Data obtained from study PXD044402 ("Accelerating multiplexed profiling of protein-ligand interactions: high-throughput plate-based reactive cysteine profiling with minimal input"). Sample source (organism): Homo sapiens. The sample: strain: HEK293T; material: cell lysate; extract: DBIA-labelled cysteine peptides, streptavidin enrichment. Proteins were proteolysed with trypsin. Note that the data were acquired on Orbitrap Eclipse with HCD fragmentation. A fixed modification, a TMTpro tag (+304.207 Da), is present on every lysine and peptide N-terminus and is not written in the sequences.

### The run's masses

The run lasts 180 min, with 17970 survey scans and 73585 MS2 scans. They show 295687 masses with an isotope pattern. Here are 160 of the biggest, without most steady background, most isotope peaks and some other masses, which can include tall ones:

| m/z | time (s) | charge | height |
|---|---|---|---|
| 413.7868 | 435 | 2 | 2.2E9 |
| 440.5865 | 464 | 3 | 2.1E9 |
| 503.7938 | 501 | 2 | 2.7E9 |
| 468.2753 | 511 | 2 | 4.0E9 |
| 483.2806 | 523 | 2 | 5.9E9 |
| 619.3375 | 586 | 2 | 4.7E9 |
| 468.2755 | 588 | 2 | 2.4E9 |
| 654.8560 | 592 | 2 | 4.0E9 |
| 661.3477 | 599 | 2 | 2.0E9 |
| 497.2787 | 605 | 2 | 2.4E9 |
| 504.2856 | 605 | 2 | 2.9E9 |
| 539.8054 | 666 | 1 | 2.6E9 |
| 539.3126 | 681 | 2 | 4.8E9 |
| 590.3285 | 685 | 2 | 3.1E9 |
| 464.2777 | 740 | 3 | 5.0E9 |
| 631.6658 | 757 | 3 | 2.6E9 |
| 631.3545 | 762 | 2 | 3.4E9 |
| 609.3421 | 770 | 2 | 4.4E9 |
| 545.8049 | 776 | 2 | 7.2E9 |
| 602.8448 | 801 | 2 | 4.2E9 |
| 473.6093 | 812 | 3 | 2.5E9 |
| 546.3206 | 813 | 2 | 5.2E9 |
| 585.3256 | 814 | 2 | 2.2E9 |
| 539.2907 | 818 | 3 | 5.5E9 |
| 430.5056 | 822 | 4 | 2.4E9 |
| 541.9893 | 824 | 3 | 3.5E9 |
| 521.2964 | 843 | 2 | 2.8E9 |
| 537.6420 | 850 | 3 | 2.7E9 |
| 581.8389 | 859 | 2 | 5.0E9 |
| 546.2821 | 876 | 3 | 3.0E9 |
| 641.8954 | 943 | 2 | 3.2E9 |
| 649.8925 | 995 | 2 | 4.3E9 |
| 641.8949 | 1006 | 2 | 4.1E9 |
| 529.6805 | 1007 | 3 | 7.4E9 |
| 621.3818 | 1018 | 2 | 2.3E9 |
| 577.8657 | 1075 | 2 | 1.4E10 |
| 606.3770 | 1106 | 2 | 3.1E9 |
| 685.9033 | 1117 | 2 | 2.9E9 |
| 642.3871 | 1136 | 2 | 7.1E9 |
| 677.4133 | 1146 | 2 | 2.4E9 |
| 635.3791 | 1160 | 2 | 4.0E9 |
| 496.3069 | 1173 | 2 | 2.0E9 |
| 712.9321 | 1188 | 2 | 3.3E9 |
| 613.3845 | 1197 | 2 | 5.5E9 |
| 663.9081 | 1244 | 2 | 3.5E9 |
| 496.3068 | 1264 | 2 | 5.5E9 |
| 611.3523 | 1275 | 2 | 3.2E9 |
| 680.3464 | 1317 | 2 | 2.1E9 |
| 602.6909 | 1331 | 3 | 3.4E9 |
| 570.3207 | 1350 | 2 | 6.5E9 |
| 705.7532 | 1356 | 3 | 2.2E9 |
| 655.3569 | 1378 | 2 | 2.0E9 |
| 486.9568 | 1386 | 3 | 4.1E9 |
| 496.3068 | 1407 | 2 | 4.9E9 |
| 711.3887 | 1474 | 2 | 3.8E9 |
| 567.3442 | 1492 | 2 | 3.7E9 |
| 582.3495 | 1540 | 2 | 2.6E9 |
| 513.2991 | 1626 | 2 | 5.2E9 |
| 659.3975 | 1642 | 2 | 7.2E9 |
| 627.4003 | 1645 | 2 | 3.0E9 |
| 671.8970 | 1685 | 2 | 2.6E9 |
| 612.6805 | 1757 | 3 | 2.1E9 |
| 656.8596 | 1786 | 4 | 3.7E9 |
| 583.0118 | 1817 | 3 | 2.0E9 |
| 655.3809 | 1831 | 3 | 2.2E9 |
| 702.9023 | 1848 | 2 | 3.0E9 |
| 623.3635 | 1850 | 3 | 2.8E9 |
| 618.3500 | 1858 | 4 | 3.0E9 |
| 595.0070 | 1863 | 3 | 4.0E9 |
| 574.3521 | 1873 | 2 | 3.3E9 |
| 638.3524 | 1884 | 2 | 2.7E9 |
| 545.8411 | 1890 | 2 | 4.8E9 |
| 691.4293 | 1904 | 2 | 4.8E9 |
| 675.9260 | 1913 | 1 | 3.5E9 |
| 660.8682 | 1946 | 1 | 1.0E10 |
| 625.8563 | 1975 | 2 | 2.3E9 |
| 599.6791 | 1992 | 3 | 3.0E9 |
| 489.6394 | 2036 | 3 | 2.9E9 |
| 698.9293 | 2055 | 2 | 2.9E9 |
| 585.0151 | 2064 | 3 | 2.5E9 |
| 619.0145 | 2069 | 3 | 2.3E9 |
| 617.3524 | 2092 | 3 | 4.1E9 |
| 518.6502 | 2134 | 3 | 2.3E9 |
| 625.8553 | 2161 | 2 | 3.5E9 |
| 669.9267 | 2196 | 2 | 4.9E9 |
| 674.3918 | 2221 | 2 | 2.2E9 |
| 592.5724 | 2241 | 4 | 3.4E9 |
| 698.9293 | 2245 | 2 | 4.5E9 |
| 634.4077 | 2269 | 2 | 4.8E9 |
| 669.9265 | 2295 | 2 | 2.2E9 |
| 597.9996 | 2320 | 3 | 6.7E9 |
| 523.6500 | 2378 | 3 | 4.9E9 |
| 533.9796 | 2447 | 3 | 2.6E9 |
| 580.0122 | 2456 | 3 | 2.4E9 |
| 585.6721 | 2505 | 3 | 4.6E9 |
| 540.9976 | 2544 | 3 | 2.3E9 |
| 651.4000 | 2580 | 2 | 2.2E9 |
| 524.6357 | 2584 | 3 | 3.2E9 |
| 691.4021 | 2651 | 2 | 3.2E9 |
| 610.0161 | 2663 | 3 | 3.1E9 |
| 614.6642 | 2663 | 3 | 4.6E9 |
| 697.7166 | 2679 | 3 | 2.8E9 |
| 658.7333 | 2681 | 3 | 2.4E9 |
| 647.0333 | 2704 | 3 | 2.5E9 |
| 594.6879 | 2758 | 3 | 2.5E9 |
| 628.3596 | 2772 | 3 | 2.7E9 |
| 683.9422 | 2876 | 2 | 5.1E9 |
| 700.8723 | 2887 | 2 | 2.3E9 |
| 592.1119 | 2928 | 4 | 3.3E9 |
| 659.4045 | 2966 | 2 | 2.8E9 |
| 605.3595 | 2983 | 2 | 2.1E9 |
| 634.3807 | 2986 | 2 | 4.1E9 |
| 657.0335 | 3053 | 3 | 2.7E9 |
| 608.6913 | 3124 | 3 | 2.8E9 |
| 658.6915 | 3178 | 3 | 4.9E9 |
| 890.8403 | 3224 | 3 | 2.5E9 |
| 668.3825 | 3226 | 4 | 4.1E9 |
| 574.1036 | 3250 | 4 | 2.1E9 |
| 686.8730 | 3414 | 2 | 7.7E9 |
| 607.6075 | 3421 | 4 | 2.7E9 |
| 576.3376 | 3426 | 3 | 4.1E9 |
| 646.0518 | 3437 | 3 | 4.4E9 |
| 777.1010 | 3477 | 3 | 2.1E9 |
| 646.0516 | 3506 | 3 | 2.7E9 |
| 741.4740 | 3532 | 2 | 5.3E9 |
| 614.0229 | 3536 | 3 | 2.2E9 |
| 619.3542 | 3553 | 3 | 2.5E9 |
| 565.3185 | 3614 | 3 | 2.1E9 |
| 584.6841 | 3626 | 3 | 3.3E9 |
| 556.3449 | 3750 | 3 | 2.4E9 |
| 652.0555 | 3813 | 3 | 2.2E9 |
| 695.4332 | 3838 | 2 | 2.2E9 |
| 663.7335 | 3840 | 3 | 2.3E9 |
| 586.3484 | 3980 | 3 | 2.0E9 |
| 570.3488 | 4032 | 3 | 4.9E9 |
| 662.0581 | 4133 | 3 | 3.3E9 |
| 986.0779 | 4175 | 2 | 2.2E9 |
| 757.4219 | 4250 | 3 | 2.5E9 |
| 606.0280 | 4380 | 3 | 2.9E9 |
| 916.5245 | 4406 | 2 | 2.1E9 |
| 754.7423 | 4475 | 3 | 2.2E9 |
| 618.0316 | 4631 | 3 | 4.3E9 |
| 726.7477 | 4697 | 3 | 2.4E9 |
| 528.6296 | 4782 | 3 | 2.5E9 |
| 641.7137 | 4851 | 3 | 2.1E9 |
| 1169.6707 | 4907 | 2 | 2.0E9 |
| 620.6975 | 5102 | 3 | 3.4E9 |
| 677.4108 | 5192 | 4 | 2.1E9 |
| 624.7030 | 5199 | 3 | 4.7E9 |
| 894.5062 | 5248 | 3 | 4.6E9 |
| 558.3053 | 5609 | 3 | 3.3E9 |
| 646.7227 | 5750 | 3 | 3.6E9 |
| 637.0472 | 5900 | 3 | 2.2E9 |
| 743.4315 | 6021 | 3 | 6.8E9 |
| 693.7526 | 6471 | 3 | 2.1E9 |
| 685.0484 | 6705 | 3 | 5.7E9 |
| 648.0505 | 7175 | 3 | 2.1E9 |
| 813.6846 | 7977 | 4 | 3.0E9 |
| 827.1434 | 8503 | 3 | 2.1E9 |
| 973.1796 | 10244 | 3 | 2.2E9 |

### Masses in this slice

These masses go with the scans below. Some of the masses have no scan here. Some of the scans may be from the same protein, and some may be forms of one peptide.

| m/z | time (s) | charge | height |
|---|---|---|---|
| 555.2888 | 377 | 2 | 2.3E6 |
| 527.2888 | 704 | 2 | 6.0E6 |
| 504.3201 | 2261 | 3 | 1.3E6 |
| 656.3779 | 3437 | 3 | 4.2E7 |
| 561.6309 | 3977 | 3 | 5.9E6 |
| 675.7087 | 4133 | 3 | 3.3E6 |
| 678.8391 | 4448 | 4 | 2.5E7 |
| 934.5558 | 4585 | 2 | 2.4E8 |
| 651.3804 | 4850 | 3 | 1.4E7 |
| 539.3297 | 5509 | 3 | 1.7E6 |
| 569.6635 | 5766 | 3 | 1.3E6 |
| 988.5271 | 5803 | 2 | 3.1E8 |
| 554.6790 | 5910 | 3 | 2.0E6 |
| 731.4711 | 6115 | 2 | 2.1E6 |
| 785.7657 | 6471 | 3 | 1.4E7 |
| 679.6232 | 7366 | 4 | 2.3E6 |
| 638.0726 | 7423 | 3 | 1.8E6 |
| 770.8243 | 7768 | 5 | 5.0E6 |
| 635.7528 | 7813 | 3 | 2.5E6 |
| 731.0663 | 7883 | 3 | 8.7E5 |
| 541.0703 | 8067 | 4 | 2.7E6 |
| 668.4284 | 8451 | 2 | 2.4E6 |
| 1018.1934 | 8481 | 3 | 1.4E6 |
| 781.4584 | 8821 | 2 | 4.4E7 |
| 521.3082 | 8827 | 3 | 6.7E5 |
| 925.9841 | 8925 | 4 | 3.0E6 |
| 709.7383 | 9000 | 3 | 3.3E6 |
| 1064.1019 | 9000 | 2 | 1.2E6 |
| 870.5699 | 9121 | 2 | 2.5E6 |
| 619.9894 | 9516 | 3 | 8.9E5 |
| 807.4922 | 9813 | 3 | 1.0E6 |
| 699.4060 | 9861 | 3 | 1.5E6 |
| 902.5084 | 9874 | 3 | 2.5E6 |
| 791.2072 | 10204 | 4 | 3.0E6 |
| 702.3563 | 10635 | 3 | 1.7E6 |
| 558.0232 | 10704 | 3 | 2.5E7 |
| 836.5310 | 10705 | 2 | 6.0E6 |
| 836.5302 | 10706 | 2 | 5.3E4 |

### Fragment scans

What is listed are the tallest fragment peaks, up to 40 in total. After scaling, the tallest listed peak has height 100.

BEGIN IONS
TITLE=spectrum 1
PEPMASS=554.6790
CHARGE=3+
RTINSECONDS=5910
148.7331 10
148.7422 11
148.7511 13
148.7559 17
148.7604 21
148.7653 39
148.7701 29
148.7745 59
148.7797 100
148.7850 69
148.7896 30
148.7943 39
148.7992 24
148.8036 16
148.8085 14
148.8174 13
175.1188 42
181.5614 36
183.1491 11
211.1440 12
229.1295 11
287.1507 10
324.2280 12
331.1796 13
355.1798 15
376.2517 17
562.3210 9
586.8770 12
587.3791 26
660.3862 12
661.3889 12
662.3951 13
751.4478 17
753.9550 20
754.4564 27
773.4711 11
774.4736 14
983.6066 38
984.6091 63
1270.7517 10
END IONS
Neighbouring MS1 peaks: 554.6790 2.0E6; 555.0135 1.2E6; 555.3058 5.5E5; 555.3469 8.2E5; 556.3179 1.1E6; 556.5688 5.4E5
Assignment: AFRPIIVALMAR
Chance of being right: 99%
Fragment matches: 175.1188 (y1), 660.3862 (y6), 773.4711 (y7), 983.6066 (y9), 376.2517 (b1), 586.8770 (b8 2+), 229.1295 (y2-NH3), 662.3951 (b3-NH3), 324.2280 (internal PII)

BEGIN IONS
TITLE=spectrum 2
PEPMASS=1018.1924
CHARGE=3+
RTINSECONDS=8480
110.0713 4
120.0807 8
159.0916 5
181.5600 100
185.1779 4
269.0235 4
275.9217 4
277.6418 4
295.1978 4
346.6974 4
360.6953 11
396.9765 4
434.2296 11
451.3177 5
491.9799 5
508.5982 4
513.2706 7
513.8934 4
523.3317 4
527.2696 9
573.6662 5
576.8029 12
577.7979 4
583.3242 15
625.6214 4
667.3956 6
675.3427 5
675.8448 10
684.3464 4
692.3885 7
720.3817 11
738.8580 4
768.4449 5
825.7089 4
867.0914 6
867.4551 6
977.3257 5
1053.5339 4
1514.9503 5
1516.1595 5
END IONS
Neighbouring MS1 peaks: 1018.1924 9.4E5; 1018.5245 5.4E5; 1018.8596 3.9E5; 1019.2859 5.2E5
Assignment: MFHFWVNTFFIPGPEETSEK isolated at M+1
Chance of being right: 90%
Fragment matches: 451.3177 (y1), 667.3956 (y3), 768.4449 (y4), 583.3242 (b2), 720.3817 (b3), 360.6953 (b3 2+), 867.4551 (b4), 434.2296 (b4 2+), 1053.5339 (b5), 527.2696 (b5 2+), 576.8029 (b6 2+), 684.3464 (b8 2+), 675.3427 (b8-H2O 2+), 692.3885 (a3), 110.0713 (imm(H)), 120.0807 (imm(F)), 159.0916 (imm(W)), 675.8448 (b8-H2O 2+ isotope)

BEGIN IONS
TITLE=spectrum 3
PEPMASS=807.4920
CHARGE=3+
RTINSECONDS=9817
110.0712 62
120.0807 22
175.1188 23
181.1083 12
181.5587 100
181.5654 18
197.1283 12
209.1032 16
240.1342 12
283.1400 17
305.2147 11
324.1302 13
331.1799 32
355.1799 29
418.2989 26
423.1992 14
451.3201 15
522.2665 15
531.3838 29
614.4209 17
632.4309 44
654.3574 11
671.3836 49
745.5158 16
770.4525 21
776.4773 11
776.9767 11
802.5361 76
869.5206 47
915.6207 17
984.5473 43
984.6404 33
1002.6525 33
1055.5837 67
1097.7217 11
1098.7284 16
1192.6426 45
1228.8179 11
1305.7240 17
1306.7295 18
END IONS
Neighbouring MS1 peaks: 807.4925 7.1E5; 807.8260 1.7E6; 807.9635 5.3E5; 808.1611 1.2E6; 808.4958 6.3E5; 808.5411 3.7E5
Assignment: LLTLGLSLLHADVVPNATIR
Chance of being right: 99%
Fragment matches: 175.1188 (y1), 671.3836 (y6), 770.4525 (y7), 869.5206 (y8), 984.5473 (y9), 1055.5837 (y10), 1192.6426 (y11), 1305.7240 (y12), 418.2989 (b1), 531.3838 (b2), 632.4309 (b3), 745.5158 (b4), 802.5361 (b5), 915.6207 (b6), 1002.6525 (b7), 1228.8179 (b9), 776.4773 (b12 2+), 654.3574 (y6-NH3), 614.4209 (b3-H2O), 984.6404 (b7-H2O), 1097.7217 (b8-H2O), 181.1083 (internal HA-CO), 197.1283 (internal VP), 209.1032 (internal HA), 283.1400 (internal PNA), 324.1302 (internal HAD), 423.1992 (internal HADV), 110.0712 (imm(H)), 305.2147 (whole tag), 776.9767 (b12 2+ isotope), 1306.7295 (y12 isotope)

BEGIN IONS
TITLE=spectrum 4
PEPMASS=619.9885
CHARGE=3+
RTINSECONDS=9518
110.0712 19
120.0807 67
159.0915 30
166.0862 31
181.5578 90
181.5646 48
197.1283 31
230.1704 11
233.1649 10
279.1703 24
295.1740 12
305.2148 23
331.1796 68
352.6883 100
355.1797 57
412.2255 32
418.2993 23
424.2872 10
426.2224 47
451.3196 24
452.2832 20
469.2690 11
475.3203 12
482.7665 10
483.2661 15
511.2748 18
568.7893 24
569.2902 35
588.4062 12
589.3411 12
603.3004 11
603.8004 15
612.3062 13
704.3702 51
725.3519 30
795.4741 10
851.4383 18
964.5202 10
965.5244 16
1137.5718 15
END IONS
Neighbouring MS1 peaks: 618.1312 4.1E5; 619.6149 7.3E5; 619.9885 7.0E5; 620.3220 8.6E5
Assignment: FHDFLGDSWGILF
Chance of being right: 99%
Fragment matches: 166.0862 (y1), 279.1703 (y2), 452.2832 (b1), 589.3411 (b2), 295.1740 (b2 2+), 704.3702 (b3), 352.6883 (b3 2+), 851.4383 (b4), 426.2224 (b4 2+), 964.5202 (b5), 482.7665 (b5 2+), 511.2748 (b6 2+), 568.7893 (b7 2+), 612.3062 (b8 2+), 603.3004 (b8-H2O 2+), 424.2872 (a1), 110.0712 (imm(H)), 120.0807 (imm(F)), 159.0915 (imm(W)), 305.2148 (whole tag), 603.8004 (b8-H2O 2+ isotope)

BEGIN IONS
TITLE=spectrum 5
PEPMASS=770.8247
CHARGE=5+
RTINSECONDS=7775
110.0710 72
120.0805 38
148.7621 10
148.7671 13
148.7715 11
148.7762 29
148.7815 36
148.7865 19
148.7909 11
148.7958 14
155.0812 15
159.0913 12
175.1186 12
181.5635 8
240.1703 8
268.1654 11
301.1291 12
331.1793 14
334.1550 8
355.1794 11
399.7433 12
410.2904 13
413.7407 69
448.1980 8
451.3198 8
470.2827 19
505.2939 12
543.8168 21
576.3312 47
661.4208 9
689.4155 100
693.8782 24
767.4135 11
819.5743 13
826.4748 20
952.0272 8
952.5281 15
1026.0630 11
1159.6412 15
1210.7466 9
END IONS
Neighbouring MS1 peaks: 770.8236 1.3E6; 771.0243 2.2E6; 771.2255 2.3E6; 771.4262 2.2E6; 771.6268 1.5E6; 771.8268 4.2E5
Assignment: EAALHIFWNFPGIFGNQQQHYLDVIKR
Chance of being right: 90%
Fragment matches: 175.1186 (y1), 819.5743 (y4), 410.2904 (y4 2+), 1210.7466 (y7), 952.0272 (y13 2+), 505.2939 (b2), 576.3312 (b3), 689.4155 (b4), 826.4748 (b5), 413.7407 (b5 2+), 470.2827 (b6 2+), 543.8168 (b7 2+), 693.8782 (b9 2+), 767.4135 (b10 2+), 661.4208 (a4), 155.0812 (internal PG), 268.1654 (internal PGI), 301.1291 (internal WN), 334.1550 (internal FW), 448.1980 (internal FWN), 110.0710 (imm(H)), 120.0805 (imm(F)), 159.0913 (imm(W)), 952.5281 (y13 2+ isotope)

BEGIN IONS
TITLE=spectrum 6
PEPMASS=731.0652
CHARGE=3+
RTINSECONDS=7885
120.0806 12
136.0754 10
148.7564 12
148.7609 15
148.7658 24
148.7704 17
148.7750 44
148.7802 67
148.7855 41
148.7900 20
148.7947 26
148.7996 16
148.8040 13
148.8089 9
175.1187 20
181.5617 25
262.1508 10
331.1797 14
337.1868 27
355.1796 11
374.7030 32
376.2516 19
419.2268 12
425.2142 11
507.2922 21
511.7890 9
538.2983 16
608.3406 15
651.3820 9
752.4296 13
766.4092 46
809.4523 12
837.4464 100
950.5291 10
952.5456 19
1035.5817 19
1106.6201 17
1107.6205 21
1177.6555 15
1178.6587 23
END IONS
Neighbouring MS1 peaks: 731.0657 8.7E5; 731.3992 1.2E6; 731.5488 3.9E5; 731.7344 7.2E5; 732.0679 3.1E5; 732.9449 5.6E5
Assignment: AMTTGAIAAM[Oxidation]LSTILYSR
Chance of being right: 99%
Fragment matches: 175.1187 (y1), 262.1508 (y2), 425.2142 (y3), 538.2983 (y4), 651.3820 (y5), 752.4296 (y6), 952.5456 (y8), 376.2516 (b1), 507.2922 (b2), 608.3406 (b3), 766.4092 (b5), 837.4464 (b6), 950.5291 (b7), 1035.5817 (y9-CH4SO), 1106.6201 (y10-CH4SO), 1177.6555 (y11-CH4SO), 809.4523 (a6), 136.0754 (imm(Y)), 1107.6205 (y10-CH4SO isotope)

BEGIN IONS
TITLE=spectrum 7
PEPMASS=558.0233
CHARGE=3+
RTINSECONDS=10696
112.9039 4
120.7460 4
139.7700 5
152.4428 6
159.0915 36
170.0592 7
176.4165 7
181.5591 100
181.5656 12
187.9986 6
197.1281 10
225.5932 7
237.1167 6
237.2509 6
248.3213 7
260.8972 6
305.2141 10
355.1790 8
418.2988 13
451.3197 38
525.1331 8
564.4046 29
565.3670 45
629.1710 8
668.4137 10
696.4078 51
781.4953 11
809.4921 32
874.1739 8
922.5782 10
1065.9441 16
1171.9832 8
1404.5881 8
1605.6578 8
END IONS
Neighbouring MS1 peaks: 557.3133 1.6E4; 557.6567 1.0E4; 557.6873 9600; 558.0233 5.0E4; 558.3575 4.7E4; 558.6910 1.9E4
Assignment: LFMILWLK
Chance of being right: 99%
Fragment matches: 451.3197 (y1), 564.4046 (y2), 418.2988 (b1), 565.3670 (b2), 696.4078 (b3), 809.4921 (b4), 922.5782 (b5), 668.4137 (a3), 781.4953 (a4), 159.0915 (imm(W)), 305.2141 (whole tag)

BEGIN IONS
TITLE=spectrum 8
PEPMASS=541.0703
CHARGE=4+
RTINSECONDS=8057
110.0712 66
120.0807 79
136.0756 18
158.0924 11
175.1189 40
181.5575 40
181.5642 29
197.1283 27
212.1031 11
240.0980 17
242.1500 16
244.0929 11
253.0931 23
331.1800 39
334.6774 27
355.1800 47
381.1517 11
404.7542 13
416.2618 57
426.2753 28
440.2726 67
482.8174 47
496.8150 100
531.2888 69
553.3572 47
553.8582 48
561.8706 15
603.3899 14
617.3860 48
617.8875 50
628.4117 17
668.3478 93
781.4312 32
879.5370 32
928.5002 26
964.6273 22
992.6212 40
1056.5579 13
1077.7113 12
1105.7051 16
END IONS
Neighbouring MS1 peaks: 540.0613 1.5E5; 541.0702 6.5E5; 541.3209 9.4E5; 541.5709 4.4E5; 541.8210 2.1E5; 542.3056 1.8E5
Assignment: RLAYAIIQFLHDQLR
Chance of being right: 99%
Fragment matches: 175.1189 (y1), 416.2618 (y3), 531.2888 (y4), 668.3478 (y5), 334.6774 (y5 2+), 781.4312 (y6), 928.5002 (y7), 1056.5579 (y8), 404.7542 (b4 2+), 879.5370 (b5), 440.2726 (b5 2+), 992.6212 (b6), 496.8150 (b6 2+), 1105.7051 (b7), 553.3572 (b7 2+), 617.3860 (b8 2+), 158.0924 (y1-NH3), 628.4117 (b3-NH3), 964.6273 (a6), 1077.7113 (a7), 242.1500 (internal IQ), 244.0929 (internal DQ), 253.0931 (internal HD), 381.1517 (internal HDQ), 426.2753 (internal AIIQ), 110.0712 (imm(H)), 120.0807 (imm(F)), 136.0756 (imm(Y)), 553.8582 (b7 2+ isotope), 617.8875 (b8 2+ isotope)

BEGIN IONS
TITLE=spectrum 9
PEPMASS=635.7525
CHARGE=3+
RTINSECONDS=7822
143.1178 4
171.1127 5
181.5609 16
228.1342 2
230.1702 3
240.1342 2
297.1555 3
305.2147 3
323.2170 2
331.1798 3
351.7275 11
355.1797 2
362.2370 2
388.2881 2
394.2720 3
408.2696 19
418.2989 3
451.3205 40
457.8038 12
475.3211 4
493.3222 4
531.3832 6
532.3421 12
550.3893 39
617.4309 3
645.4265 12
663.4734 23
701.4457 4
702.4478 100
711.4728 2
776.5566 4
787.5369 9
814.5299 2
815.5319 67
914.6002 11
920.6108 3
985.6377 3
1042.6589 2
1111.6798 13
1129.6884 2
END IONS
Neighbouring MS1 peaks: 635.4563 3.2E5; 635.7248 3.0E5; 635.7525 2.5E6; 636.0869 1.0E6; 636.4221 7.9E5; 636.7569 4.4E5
Assignment: GLGLGIVAGSLLVK
Chance of being right: 99%
Fragment matches: 451.3205 (y1), 550.3893 (y2), 663.4734 (y3), 776.5566 (y4), 920.6108 (y6), 362.2370 (b1), 475.3211 (b2), 532.3421 (b3), 645.4265 (b4), 702.4478 (b5), 815.5319 (b6), 914.6002 (b7), 985.6377 (b8), 1042.6589 (b9), 1129.6884 (b10), 1111.6798 (b10-H2O), 617.4309 (a4), 787.5369 (a6), 143.1178 (internal LG-CO), 171.1127 (internal LG), 228.1342 (internal GLG), 305.2147 (whole tag)

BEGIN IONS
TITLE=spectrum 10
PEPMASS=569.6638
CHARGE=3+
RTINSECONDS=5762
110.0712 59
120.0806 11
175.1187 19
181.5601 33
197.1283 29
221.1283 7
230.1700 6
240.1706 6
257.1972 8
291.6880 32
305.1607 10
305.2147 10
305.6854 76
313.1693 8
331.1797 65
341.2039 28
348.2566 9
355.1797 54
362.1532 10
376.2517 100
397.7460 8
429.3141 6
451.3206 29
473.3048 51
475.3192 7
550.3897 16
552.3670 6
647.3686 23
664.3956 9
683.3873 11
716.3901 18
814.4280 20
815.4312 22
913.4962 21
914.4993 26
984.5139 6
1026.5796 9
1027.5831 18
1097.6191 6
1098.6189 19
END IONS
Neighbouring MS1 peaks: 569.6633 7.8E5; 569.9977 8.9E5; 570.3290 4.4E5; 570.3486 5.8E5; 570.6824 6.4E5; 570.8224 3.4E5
Assignment: APHALVMTFLFR
Chance of being right: 99%
Fragment matches: 175.1187 (y1), 683.3873 (y5), 814.4280 (y6), 913.4962 (y7), 1026.5796 (y8), 1097.6191 (y9), 376.2517 (b1), 473.3048 (b2), 305.6854 (b3 2+), 341.2039 (b4 2+), 397.7460 (b5 2+), 305.1607 (y2-NH3), 348.2566 (a1), 110.0712 (imm(H)), 120.0806 (imm(F)), 305.2147 (whole tag)

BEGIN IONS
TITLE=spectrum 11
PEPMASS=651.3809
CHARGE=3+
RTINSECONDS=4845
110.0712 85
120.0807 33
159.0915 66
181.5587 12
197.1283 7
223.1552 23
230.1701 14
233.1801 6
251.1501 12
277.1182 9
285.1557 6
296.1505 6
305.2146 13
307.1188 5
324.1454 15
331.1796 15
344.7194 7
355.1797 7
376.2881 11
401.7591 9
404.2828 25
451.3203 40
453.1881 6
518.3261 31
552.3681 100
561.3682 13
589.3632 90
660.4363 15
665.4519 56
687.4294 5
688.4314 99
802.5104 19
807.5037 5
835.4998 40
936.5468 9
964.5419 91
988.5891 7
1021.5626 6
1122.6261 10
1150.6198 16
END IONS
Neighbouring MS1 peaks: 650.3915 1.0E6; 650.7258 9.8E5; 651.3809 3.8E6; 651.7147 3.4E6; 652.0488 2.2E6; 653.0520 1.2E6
Assignment: VNAVFEWHITK
Chance of being right: 99%
Fragment matches: 451.3203 (y1), 552.3681 (y2), 665.4519 (y3), 802.5104 (y4), 401.7591 (y4 2+), 988.5891 (y5), 404.2828 (b1), 518.3261 (b2), 589.3632 (b3), 688.4314 (b4), 835.4998 (b5), 964.5419 (b6), 1150.6198 (b7), 376.2881 (a1), 561.3682 (a3), 660.4363 (a4), 807.5037 (a5), 936.5468 (a6), 1122.6261 (a7), 223.1552 (internal HI-CO), 251.1501 (internal HI), 277.1182 (internal FE), 285.1557 (internal NAV), 296.1505 (internal WH-CO), 324.1454 (internal WH), 453.1881 (internal EWH), 110.0712 (imm(H)), 120.0807 (imm(F)), 159.0915 (imm(W)), 305.2146 (whole tag)

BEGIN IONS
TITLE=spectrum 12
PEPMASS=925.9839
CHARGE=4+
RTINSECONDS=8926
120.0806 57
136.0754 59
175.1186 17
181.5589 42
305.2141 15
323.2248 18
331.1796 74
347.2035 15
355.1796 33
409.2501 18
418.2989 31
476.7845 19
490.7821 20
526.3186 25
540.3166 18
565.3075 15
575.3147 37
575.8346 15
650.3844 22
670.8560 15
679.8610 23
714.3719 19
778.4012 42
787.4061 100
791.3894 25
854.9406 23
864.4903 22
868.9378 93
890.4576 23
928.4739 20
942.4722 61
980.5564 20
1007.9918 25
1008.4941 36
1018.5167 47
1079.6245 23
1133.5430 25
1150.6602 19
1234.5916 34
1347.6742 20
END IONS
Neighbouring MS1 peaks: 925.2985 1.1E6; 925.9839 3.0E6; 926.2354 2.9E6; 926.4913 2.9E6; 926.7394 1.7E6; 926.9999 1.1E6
Assignment: FAAQAAHQGTASQYFMLLLLTDGAVTDVEATR
Chance of being right: 99%
Fragment matches: 175.1186 (y1), 347.2035 (y3), 575.3147 (y5), 791.3894 (y7), 890.4576 (y8), 1018.5167 (y10), 1133.5430 (y11), 1234.5916 (y12), 1347.6742 (y13), 864.4903 (b6), 565.3075 (b8 2+), 679.8610 (b11 2+), 787.4061 (b13 2+), 868.9378 (b14 2+), 942.4722 (b15 2+), 1007.9918 (b16 2+), 670.8560 (b11-H2O 2+), 714.3719 (b12-H2O 2+), 778.4012 (b13-H2O 2+), 120.0806 (imm(F)), 136.0754 (imm(Y)), 305.2141 (whole tag), 1008.4941 (b16 2+ isotope)

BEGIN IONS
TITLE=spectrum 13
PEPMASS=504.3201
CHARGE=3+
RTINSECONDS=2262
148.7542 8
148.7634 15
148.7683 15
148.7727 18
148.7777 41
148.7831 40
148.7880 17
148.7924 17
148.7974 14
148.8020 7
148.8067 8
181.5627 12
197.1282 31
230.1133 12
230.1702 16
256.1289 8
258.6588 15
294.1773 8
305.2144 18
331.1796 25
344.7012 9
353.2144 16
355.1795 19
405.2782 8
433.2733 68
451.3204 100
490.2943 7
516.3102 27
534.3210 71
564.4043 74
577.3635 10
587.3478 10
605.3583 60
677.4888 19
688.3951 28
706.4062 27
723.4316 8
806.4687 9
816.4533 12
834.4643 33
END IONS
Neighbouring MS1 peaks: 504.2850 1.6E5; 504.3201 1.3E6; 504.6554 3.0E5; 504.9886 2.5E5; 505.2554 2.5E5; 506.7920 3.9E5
Assignment: QTATQLLK
Chance of being right: 98%
Fragment matches: 451.3204 (y1), 564.4043 (y2), 677.4888 (y3), 433.2733 (b1), 534.3210 (b2), 605.3583 (b3), 706.4062 (b4), 834.4643 (b5), 516.3102 (b2-H2O), 587.3478 (b3-H2O), 688.3951 (b4-H2O), 816.4533 (b5-H2O), 405.2782 (a1), 577.3635 (a3), 806.4687 (a5), 230.1133 (internal TQ), 305.2144 (whole tag)

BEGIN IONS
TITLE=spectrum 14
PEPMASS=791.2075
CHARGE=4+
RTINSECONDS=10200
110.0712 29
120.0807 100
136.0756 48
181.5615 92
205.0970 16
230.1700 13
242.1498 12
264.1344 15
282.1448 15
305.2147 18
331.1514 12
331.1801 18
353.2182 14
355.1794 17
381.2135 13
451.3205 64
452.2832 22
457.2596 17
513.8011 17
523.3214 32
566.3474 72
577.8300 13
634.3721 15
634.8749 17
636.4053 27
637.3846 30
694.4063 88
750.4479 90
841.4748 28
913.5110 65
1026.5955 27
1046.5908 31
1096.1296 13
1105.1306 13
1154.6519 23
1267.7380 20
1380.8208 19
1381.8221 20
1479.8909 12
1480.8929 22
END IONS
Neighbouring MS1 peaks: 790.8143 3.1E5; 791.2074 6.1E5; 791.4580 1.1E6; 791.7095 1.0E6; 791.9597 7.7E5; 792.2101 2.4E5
Assignment: FALNYLQLLVHPNPPSVLFGADK
Chance of being right: 99%
Fragment matches: 451.3205 (y1), 566.3474 (y2), 637.3846 (y3), 694.4063 (y4), 841.4748 (y5), 452.2832 (b1), 523.3214 (b2), 636.4053 (b3), 750.4479 (b4), 913.5110 (b5), 1026.5955 (b6), 1154.6519 (b7), 1267.7380 (b8), 1380.8208 (b9), 1479.8909 (b10), 1046.5908 (b16-NH3 2+), 205.0970 (internal FG), 242.1498 (internal LQ), 264.1344 (internal PPS-H2O), 282.1448 (internal PPS), 381.2135 (internal PPSV), 110.0712 (imm(H)), 120.0807 (imm(F)), 136.0756 (imm(Y)), 305.2147 (whole tag), 1381.8221 (b9 isotope)

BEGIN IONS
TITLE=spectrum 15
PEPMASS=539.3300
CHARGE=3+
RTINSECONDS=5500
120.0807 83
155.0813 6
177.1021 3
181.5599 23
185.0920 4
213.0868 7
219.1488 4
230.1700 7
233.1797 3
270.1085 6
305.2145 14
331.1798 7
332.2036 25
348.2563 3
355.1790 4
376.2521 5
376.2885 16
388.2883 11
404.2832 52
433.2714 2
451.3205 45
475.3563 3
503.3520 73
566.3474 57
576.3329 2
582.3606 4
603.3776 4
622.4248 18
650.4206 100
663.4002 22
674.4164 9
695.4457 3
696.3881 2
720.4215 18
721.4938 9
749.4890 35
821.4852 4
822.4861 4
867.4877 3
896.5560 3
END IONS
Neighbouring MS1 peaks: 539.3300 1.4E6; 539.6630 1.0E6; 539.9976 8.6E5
Assignment: VVFVFGPDK
Chance of being right: 99%
Fragment matches: 451.3205 (y1), 566.3474 (y2), 663.4002 (y3), 332.2036 (y3 2+), 720.4215 (y4), 867.4877 (y5), 404.2832 (b1), 503.3520 (b2), 650.4206 (b3), 749.4890 (b4), 896.5560 (b5), 376.2885 (a1), 475.3563 (a2), 622.4248 (a3), 721.4938 (a4), 155.0813 (internal GP), 185.0920 (internal PD-CO), 213.0868 (internal PD), 270.1085 (internal GPD), 120.0807 (imm(F)), 305.2145 (whole tag)

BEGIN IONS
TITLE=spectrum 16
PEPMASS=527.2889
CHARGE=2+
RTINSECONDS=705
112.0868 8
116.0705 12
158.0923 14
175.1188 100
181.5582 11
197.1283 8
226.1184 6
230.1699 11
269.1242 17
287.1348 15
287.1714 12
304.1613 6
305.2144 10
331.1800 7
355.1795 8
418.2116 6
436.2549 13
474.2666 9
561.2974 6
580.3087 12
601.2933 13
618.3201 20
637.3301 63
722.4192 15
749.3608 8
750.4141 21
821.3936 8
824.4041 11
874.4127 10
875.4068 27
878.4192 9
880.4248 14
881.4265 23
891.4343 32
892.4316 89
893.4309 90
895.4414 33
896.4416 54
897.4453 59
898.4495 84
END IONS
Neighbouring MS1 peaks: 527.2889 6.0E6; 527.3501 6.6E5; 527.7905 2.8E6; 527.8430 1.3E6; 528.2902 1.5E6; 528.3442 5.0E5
Assignment: MGSGIER
Chance of being right: 99%
Fragment matches: 175.1188 (y1), 304.1613 (y2), 474.2666 (y4), 561.2974 (y5), 618.3201 (y6), 436.2549 (b1), 580.3087 (b3), 637.3301 (b4), 750.4141 (b5), 158.0923 (y1-NH3), 287.1348 (y2-NH3), 601.2933 (y6-NH3), 722.4192 (a5), 112.0868 (imm(R-NH3)), 305.2144 (whole tag)

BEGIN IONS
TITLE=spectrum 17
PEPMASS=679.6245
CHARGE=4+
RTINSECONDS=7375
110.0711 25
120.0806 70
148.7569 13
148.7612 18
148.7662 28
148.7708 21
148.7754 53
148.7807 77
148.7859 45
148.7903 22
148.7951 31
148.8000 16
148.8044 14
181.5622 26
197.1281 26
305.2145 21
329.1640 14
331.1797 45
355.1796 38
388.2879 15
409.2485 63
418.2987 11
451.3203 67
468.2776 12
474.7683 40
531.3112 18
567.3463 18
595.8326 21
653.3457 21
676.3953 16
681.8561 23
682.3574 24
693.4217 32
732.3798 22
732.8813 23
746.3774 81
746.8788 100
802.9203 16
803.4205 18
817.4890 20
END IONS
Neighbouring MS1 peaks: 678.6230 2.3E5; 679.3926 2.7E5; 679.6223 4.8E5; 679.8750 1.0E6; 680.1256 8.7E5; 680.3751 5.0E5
Assignment: YVLHMIEDGEIFASINQK
Chance of being right: 99%
Fragment matches: 451.3203 (y1), 693.4217 (y3), 468.2776 (b1), 567.3463 (b2), 817.4890 (b4), 409.2485 (b4 2+), 474.7683 (b5 2+), 531.3112 (b6 2+), 595.8326 (b7 2+), 653.3457 (b8 2+), 681.8561 (b9 2+), 746.3774 (b10 2+), 802.9203 (b11 2+), 676.3953 (y3-NH3), 110.0711 (imm(H)), 120.0806 (imm(F)), 305.2145 (whole tag), 682.3574 (b9 2+ isotope), 746.8788 (b10 2+ isotope), 803.4205 (b11 2+ isotope)

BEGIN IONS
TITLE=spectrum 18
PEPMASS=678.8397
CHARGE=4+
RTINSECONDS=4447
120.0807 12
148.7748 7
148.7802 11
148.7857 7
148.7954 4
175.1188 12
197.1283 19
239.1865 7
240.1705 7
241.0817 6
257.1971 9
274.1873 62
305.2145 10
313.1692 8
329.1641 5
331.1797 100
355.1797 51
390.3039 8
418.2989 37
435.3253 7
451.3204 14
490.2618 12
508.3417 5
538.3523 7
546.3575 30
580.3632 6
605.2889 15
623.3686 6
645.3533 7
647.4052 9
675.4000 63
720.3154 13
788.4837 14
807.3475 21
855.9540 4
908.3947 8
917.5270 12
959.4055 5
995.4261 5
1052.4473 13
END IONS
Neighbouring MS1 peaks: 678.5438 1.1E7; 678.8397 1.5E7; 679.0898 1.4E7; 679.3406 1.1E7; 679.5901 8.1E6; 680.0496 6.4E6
Assignment: QLEM[Oxidation]WQPRESGN[Deamidated]PEEEK
Chance of being right: 40%
Close rivals: QLEM[Oxidation]WQ[Deamidated]PRESGNPEEEK 10%; another sequence or form 50%
Fragment matches (best match): 451.3204 (y1), 580.3632 (y2), 546.3575 (b2), 675.4000 (b3), 647.4052 (a3), 305.2145 (whole tag)

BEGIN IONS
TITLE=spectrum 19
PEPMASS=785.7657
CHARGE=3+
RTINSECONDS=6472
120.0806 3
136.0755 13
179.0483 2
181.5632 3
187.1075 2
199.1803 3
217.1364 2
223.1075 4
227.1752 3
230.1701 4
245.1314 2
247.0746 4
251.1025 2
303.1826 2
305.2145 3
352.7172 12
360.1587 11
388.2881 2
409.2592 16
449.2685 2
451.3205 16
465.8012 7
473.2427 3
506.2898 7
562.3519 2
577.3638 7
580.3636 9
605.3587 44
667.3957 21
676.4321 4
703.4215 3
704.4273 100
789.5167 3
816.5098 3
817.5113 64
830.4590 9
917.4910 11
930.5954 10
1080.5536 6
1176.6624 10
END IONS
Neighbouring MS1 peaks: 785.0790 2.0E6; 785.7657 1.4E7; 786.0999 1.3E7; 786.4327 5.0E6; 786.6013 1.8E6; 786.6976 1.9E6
Assignment: GSGVVIIMDVYSYSEK
Chance of being right: 99%
Fragment matches: 451.3205 (y1), 580.3636 (y2), 667.3957 (y3), 830.4590 (y4), 917.4910 (y5), 1080.5536 (y6), 449.2685 (b2), 506.2898 (b3), 605.3587 (b4), 704.4273 (b5), 817.5113 (b6), 930.5954 (b7), 1176.6624 (b9), 562.3519 (y2-H2O), 577.3638 (a4), 676.4321 (a5), 789.5167 (a6), 199.1803 (internal II-CO), 217.1364 (internal IM-CO), 223.1075 (internal YS-CO), 227.1752 (internal II), 245.1314 (internal IM), 247.0746 (internal MD), 251.1025 (internal YS), 360.1587 (internal IMD), 473.2427 (internal IIMD), 136.0755 (imm(Y)), 305.2145 (whole tag)

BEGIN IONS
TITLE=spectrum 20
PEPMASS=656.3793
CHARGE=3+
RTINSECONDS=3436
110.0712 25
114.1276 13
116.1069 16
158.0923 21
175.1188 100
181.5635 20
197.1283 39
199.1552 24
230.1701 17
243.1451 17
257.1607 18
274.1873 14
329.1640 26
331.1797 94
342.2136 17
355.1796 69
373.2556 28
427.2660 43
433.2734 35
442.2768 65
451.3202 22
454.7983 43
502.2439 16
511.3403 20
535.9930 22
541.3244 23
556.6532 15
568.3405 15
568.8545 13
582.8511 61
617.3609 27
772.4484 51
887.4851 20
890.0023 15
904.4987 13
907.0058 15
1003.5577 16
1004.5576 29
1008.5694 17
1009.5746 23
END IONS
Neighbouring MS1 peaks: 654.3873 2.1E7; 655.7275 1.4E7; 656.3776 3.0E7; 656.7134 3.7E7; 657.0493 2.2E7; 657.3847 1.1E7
Assignment: none found

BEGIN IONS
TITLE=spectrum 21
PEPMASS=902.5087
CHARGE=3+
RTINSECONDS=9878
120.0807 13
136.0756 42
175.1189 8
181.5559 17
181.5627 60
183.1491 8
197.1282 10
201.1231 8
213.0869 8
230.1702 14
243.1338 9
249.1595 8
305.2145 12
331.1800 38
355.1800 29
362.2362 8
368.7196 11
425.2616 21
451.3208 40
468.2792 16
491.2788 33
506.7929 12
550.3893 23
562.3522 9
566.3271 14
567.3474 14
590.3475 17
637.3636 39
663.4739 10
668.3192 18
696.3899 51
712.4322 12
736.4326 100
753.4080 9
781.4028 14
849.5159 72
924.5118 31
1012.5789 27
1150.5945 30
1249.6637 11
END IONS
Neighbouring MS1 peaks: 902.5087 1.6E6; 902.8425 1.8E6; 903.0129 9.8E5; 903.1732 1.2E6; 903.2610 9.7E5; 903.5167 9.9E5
Assignment: NFAVIYLVDITEVPDFNK
Chance of being right: 90%
Fragment matches: 451.3208 (y1), 712.4322 (y3), 924.5118 (y5), 566.3271 (b2), 637.3636 (b3), 736.4326 (b4), 849.5159 (b5), 1012.5789 (b6), 197.1282 (internal VP), 213.0869 (internal PD), 120.0807 (imm(F)), 136.0756 (imm(Y)), 305.2145 (whole tag)

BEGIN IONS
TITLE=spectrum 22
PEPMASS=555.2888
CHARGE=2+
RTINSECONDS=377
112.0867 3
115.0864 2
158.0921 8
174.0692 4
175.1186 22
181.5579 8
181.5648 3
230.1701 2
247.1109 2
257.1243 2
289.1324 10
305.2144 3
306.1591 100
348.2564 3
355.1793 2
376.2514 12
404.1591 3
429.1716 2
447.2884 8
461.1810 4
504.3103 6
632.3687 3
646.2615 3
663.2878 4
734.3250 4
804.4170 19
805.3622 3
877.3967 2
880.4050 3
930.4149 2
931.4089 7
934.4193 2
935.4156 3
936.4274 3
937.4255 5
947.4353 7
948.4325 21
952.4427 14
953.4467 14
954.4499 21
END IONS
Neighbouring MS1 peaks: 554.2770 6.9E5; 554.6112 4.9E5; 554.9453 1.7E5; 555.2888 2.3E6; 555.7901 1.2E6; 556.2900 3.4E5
Assignment: AAGQGDMR
Chance of being right: 99%
Fragment matches: 175.1186 (y1), 306.1591 (y2), 663.2878 (y6), 734.3250 (y7), 376.2514 (b1), 447.2884 (b2), 504.3103 (b3), 632.3687 (b4), 804.4170 (b6), 158.0921 (y1-NH3), 289.1324 (y2-NH3), 404.1591 (y3-NH3), 461.1810 (y4-NH3), 646.2615 (y6-NH3), 348.2564 (a1), 257.1243 (internal AGQ), 112.0867 (imm(R-NH3)), 305.2144 (whole tag)

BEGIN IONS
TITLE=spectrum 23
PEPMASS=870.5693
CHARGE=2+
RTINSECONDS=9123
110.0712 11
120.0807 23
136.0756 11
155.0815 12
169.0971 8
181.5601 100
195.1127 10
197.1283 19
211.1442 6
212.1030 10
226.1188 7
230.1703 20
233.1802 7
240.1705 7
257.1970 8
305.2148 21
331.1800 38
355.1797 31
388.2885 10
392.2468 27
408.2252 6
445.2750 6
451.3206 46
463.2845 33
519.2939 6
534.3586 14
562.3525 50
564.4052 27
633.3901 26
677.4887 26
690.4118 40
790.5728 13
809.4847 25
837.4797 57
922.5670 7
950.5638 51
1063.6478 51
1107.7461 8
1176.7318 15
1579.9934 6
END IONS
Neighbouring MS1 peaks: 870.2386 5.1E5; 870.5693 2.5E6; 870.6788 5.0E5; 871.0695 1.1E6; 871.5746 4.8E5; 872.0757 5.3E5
Assignment: SAVAGFLLLLK
Chance of being right: 99%
Fragment matches: 451.3206 (y1), 564.4052 (y2), 677.4887 (y3), 790.5728 (y4), 1107.7461 (y7), 392.2468 (b1), 463.2845 (b2), 562.3525 (b3), 633.3901 (b4), 690.4118 (b5), 837.4797 (b6), 950.5638 (b7), 1063.6478 (b8), 1176.7318 (b9), 445.2750 (b2-H2O), 534.3586 (a3), 809.4847 (a6), 922.5670 (a7), 120.0807 (imm(F)), 305.2148 (whole tag)

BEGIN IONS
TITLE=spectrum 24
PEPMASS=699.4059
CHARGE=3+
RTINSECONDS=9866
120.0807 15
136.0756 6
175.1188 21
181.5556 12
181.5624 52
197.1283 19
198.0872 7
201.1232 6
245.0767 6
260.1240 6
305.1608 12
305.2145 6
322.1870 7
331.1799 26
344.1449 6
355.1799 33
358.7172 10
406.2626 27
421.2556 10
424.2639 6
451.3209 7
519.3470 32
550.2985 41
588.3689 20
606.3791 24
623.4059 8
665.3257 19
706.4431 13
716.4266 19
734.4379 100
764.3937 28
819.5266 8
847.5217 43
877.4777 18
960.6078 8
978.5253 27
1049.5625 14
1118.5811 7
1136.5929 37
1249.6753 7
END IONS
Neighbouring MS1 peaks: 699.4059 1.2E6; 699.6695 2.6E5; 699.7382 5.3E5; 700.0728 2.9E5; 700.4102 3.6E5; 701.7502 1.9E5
Assignment: TISQLLSATLVDEVFR
Chance of being right: 99%
Fragment matches: 175.1188 (y1), 322.1870 (y2), 421.2556 (y3), 550.2985 (y4), 665.3257 (y5), 764.3937 (y6), 877.4777 (y7), 978.5253 (y8), 1049.5625 (y9), 1136.5929 (y10), 1249.6753 (y11), 406.2626 (b1), 519.3470 (b2), 606.3791 (b3), 734.4379 (b4), 847.5217 (b5), 960.6078 (b6), 305.1608 (y2-NH3), 1118.5811 (y10-H2O), 588.3689 (b3-H2O), 716.4266 (b4-H2O), 706.4431 (a4), 819.5266 (a5), 201.1232 (internal IS), 245.0767 (internal DE), 260.1240 (internal SAT), 344.1449 (internal VDE), 120.0807 (imm(F)), 305.2145 (whole tag)

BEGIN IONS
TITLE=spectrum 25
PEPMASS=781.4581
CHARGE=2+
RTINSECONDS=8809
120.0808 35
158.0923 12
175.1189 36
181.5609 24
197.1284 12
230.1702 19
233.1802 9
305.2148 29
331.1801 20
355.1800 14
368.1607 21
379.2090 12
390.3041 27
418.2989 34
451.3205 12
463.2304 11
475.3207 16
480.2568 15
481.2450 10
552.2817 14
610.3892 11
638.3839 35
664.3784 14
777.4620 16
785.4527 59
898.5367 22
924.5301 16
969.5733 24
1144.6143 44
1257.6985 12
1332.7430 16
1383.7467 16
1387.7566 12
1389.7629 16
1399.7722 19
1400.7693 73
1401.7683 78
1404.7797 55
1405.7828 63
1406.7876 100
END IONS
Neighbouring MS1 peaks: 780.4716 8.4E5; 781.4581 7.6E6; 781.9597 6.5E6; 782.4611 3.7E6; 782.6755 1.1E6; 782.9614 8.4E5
Assignment: LGYFLALTGFR
Chance of being right: 99%
Fragment matches: 175.1189 (y1), 379.2090 (y3), 480.2568 (y4), 664.3784 (y6), 777.4620 (y7), 924.5301 (y8), 1144.6143 (y10), 418.2989 (b1), 475.3207 (b2), 638.3839 (b3), 785.4527 (b4), 898.5367 (b5), 969.5733 (b6), 158.0923 (y1-NH3), 463.2304 (y4-NH3), 390.3041 (a1), 610.3892 (a3), 368.1607 (internal GYF), 481.2450 (internal GYFL), 120.0808 (imm(F)), 305.2148 (whole tag)

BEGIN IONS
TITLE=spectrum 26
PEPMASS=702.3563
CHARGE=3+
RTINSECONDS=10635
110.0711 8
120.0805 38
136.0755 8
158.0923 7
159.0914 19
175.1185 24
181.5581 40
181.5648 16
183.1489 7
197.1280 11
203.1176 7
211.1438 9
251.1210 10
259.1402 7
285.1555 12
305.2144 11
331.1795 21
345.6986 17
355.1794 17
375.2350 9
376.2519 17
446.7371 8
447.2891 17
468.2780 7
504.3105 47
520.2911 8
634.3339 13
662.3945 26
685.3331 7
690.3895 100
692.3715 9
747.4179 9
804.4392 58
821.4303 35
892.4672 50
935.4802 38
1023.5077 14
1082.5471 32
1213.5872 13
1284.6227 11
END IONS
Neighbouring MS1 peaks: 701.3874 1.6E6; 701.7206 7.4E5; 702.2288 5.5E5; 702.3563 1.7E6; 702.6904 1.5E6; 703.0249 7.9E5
Assignment: AAGWMAMFMGLNLMTR
Chance of being right: 99%
Fragment matches: 175.1185 (y1), 520.2911 (y4), 634.3339 (y5), 747.4179 (y6), 804.4392 (y7), 935.4802 (y8), 1082.5471 (y9), 1213.5872 (y10), 1284.6227 (y11), 376.2519 (b1), 447.2891 (b2), 504.3105 (b3), 690.3895 (b4), 821.4303 (b5), 892.4672 (b6), 1023.5077 (b7), 158.0923 (y1-NH3), 259.1402 (y2-NH3), 662.3945 (a4), 285.1555 (internal GLN), 120.0805 (imm(F)), 159.0914 (imm(W)), 305.2144 (whole tag)

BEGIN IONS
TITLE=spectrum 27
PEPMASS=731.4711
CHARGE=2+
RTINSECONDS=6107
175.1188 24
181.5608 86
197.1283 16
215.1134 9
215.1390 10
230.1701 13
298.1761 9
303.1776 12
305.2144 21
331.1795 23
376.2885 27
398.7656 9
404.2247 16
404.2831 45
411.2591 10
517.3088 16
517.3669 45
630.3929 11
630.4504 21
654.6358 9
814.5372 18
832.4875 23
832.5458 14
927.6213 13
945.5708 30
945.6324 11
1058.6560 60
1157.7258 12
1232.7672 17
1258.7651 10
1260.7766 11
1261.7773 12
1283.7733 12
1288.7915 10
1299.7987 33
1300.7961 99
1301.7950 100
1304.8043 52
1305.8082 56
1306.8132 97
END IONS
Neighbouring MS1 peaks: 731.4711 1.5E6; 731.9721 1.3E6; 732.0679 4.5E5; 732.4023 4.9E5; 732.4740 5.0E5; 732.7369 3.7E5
Assignment: VLITTLITAGR
Chance of being right: 99%
Fragment matches: 175.1188 (y1), 303.1776 (y3), 404.2247 (y4), 517.3088 (y5), 630.3929 (y6), 832.4875 (y8), 945.5708 (y9), 1058.6560 (y10), 404.2831 (b1), 517.3669 (b2), 630.4504 (b3), 832.5458 (b5), 945.6324 (b6), 215.1134 (y2-NH3), 814.5372 (b5-H2O), 927.6213 (b6-H2O), 376.2885 (a1), 305.2144 (whole tag)

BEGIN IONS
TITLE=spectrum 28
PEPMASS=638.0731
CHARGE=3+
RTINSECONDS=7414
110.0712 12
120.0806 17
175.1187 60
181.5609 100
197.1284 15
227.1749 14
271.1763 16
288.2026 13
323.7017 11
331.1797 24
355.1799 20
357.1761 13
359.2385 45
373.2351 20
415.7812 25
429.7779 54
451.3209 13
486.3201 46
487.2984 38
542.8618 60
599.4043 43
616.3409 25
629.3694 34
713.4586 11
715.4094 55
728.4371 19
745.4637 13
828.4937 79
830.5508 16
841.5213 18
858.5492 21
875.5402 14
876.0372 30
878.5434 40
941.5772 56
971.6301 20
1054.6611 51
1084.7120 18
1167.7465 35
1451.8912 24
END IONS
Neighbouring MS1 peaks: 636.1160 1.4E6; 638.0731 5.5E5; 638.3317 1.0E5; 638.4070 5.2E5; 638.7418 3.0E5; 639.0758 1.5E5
Assignment: RGQVLILLVEQALR
Chance of being right: 99%
Fragment matches: 175.1187 (y1), 288.2026 (y2), 359.2385 (y3), 487.2984 (y4), 616.3409 (y5), 715.4094 (y6), 828.4937 (y7), 941.5772 (y8), 1054.6611 (y9), 1167.7465 (y10), 1451.8912 (y13), 323.7017 (b3 2+), 745.4637 (b4), 373.2351 (b4 2+), 858.5492 (b5), 429.7779 (b5 2+), 971.6301 (b6), 486.3201 (b6 2+), 1084.7120 (b7), 542.8618 (b7 2+), 599.4043 (b8 2+), 713.4586 (b10 2+), 271.1763 (y2-NH3), 629.3694 (b3-NH3), 728.4371 (b4-NH3), 841.5213 (b5-NH3), 830.5508 (a5), 227.1749 (internal LI), 357.1761 (internal VEQ)

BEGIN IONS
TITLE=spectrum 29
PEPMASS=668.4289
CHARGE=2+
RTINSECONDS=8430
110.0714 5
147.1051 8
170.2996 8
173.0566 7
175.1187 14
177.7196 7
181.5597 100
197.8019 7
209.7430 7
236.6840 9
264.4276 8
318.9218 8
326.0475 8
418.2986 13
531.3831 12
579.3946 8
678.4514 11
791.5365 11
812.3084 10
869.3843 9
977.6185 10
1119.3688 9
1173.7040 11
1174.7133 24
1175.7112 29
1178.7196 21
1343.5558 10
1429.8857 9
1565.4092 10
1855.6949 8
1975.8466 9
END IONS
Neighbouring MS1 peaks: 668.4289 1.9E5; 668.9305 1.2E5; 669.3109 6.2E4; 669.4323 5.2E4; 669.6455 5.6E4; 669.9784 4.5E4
Assignment: ILFIWAIR
Chance of being right: 99%
Fragment matches: 175.1187 (y1), 418.2986 (b1), 531.3831 (b2), 678.4514 (b3), 791.5365 (b4), 977.6185 (b5)

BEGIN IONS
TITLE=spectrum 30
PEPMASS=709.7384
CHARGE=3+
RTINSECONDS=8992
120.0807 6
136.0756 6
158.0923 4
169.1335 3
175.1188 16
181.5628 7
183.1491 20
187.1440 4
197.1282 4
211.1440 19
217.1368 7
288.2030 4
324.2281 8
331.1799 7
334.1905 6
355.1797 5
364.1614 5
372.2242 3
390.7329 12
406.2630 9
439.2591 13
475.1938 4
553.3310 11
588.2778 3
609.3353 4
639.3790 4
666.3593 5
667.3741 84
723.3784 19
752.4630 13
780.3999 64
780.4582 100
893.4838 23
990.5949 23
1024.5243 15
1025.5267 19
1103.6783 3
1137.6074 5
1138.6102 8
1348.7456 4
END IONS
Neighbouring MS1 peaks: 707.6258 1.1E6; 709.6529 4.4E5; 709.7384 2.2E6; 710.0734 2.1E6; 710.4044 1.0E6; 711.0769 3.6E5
Assignment: TFNLPLLMLGGGGYTIR
Chance of being right: 99%
Fragment matches: 175.1188 (y1), 288.2030 (y2), 609.3353 (y5), 666.3593 (y6), 723.3784 (y7), 780.3999 (y8), 893.4838 (y9), 1024.5243 (y10), 1137.6074 (y11), 406.2630 (b1), 553.3310 (b2), 667.3741 (b3), 780.4582 (b4), 990.5949 (b6), 1103.6783 (b7), 158.0923 (y1-NH3), 372.2242 (y3-NH3), 639.3790 (a3), 752.4630 (a4), 183.1491 (internal LP-CO), 211.1440 (internal LP), 324.2281 (internal LPL), 120.0807 (imm(F)), 136.0756 (imm(Y)), 1025.5267 (y10 isotope)

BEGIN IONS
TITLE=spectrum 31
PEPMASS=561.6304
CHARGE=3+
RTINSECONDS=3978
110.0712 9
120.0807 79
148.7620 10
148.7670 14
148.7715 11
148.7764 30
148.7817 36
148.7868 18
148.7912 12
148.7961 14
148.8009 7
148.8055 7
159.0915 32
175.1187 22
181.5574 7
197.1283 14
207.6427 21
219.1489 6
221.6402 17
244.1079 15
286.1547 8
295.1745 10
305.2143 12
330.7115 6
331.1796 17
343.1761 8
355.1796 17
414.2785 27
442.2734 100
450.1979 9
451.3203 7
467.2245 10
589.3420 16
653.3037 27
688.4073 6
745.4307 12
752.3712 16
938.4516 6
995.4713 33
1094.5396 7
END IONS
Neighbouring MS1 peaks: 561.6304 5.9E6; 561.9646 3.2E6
Assignment: HFVGWVWYER
Chance of being right: 99%
Fragment matches: 175.1187 (y1), 467.2245 (y3), 653.3037 (y4), 752.3712 (y5), 938.4516 (y6), 995.4713 (y7), 1094.5396 (y8), 442.2734 (b1), 221.6402 (b1 2+), 589.3420 (b2), 295.1745 (b2 2+), 688.4073 (b3), 745.4307 (b4), 286.1547 (y2-H2O), 450.1979 (y3-NH3), 414.2785 (a1), 244.1079 (internal GW), 343.1761 (internal VGW), 110.0712 (imm(H)), 120.0807 (imm(F)), 159.0915 (imm(W)), 305.2143 (whole tag)

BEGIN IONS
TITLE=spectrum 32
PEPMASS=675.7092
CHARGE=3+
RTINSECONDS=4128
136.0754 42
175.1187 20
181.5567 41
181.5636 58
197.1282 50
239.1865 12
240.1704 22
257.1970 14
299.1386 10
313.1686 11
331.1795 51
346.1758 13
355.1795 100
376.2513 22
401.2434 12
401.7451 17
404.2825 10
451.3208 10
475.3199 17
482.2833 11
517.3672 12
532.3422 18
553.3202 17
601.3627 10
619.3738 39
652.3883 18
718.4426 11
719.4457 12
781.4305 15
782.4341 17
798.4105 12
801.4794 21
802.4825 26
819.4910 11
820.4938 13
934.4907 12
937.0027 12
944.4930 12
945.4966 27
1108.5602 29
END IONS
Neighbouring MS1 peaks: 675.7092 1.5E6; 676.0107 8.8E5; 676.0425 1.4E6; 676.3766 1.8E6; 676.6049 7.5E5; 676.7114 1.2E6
Assignment: AVGSVTVYYEVAGHLR
Chance of being right: 99%
Fragment matches: 175.1187 (y1), 482.2833 (y4), 553.3202 (y5), 652.3883 (y6), 781.4305 (y7), 944.4930 (y8), 376.2513 (b1), 475.3199 (b2), 532.3422 (b3), 619.3738 (b4), 718.4426 (b5), 819.4910 (b6), 601.3627 (b4-H2O), 801.4794 (b6-H2O), 136.0754 (imm(Y))

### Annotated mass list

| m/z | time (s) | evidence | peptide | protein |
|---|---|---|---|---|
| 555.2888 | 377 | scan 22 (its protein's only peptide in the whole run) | AAGQGDMR | HMGN5 (rests on one peptide) |
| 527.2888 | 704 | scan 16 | MGSGIER | HNRNPM |
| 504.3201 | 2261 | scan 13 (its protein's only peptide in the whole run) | QTATQLLK | RPL7A (rests on one peptide) |
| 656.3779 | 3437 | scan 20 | unlabelled | - |
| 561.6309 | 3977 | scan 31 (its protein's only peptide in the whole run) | HFVGWVWYER | GUSB (rests on one peptide) |
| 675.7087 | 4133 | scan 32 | AVGSVTVYYEVAGHLR | NUP210 |
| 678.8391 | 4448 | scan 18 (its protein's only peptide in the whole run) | QLEM[Oxidation]WQPRESGN[Deamidated]PEEEK (only a guess) | MDN1, if the peptide is right (rests on one peptide) |
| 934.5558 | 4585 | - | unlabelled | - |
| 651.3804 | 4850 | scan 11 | VNAVFEWHITK | HSD17B4 |
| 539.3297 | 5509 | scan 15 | VVFVFGPDK | PRDX6 |
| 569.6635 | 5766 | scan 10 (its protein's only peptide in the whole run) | APHALVMTFLFR | PXMP4 (rests on one peptide) |
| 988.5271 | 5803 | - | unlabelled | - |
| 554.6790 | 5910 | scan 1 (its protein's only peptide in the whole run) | AFRPIIVALMAR | PDSS1 (rests on one peptide) |
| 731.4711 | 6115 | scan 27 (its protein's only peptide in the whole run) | VLITTLITAGR | MOV10 (rests on one peptide) |
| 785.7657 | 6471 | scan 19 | GSGVVIIMDVYSYSEK | HSD17B4 |
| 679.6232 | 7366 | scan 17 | YVLHMIEDGEIFASINQK | COPS3 |
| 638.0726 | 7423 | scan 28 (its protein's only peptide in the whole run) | RGQVLILLVEQALR | NBAS (rests on one peptide) |
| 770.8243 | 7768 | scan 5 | EAALHIFWNFPGIFGNQQQHYLDVIKR | IPO5 |
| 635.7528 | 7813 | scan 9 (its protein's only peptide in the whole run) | GLGLGIVAGSLLVK | MPDU1 (rests on one peptide) |
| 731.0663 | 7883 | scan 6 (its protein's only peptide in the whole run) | AMTTGAIAAM[Oxidation]LSTILYSR | PSMB1 (rests on one peptide) |
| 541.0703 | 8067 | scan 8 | RLAYAIIQFLHDQLR | SGTA |
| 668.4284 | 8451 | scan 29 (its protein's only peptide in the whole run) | ILFIWAIR | TBC1D22A (or a close relative) (rests on one peptide) |
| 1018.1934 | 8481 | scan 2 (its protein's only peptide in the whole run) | MFHFWVNTFFIPGPEETSEK isolated at M+1 | PTEN (rests on one peptide) |
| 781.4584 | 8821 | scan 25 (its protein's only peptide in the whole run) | LGYFLALTGFR | HIBCH (rests on one peptide) |
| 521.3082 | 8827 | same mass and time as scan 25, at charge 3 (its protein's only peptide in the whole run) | LGYFLALTGFR | HIBCH (rests on one peptide) |
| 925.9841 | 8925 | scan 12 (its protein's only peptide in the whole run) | FAAQAAHQGTASQYFMLLLLTDGAVTDVEATR | CPNE1 (rests on one peptide) |
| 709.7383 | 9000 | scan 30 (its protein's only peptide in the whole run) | TFNLPLLMLGGGGYTIR | HDAC2 (rests on one peptide) |
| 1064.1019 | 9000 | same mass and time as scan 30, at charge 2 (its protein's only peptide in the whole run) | TFNLPLLMLGGGGYTIR | HDAC2 (rests on one peptide) |
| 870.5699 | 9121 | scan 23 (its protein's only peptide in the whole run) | SAVAGFLLLLK | FANCI (rests on one peptide) |
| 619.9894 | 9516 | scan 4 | FHDFLGDSWGILF | PRDX6 |
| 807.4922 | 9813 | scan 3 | LLTLGLSLLHADVVPNATIR | PI4KA (or a close relative) |
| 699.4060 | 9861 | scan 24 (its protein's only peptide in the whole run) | TISQLLSATLVDEVFR | RPA2 (rests on one peptide) |
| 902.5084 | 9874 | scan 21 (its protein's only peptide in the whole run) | NFAVIYLVDITEVPDFNK | TXNL4A (rests on one peptide) |
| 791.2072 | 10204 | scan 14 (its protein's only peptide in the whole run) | FALNYLQLLVHPNPPSVLFGADK | SYMPK (rests on one peptide) |
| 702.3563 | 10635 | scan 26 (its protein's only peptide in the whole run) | AAGWMAMFMGLNLMTR | TMEM43 (rests on one peptide) |
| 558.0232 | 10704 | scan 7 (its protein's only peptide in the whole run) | LFMILWLK | CLIC4 (or a close relative) (rests on one peptide) |
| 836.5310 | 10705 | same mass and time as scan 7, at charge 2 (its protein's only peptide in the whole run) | LFMILWLK | CLIC4 (or a close relative) (rests on one peptide) |
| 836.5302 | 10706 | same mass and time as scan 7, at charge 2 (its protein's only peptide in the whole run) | LFMILWLK | CLIC4 (or a close relative) (rests on one peptide) |

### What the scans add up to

- Scans 4 and 15: 2 peptides of Peroxiredoxin-6 (PRDX6, P30041). These scans cover residues 25-37 and 133-141 of its 224 residues.
- Scans 11 and 19: 2 peptides of Peroxisomal multifunctional enzyme type 2 (HSD17B4, P51659). These scans cover residues 436-451 and 646-656 of its 736 residues.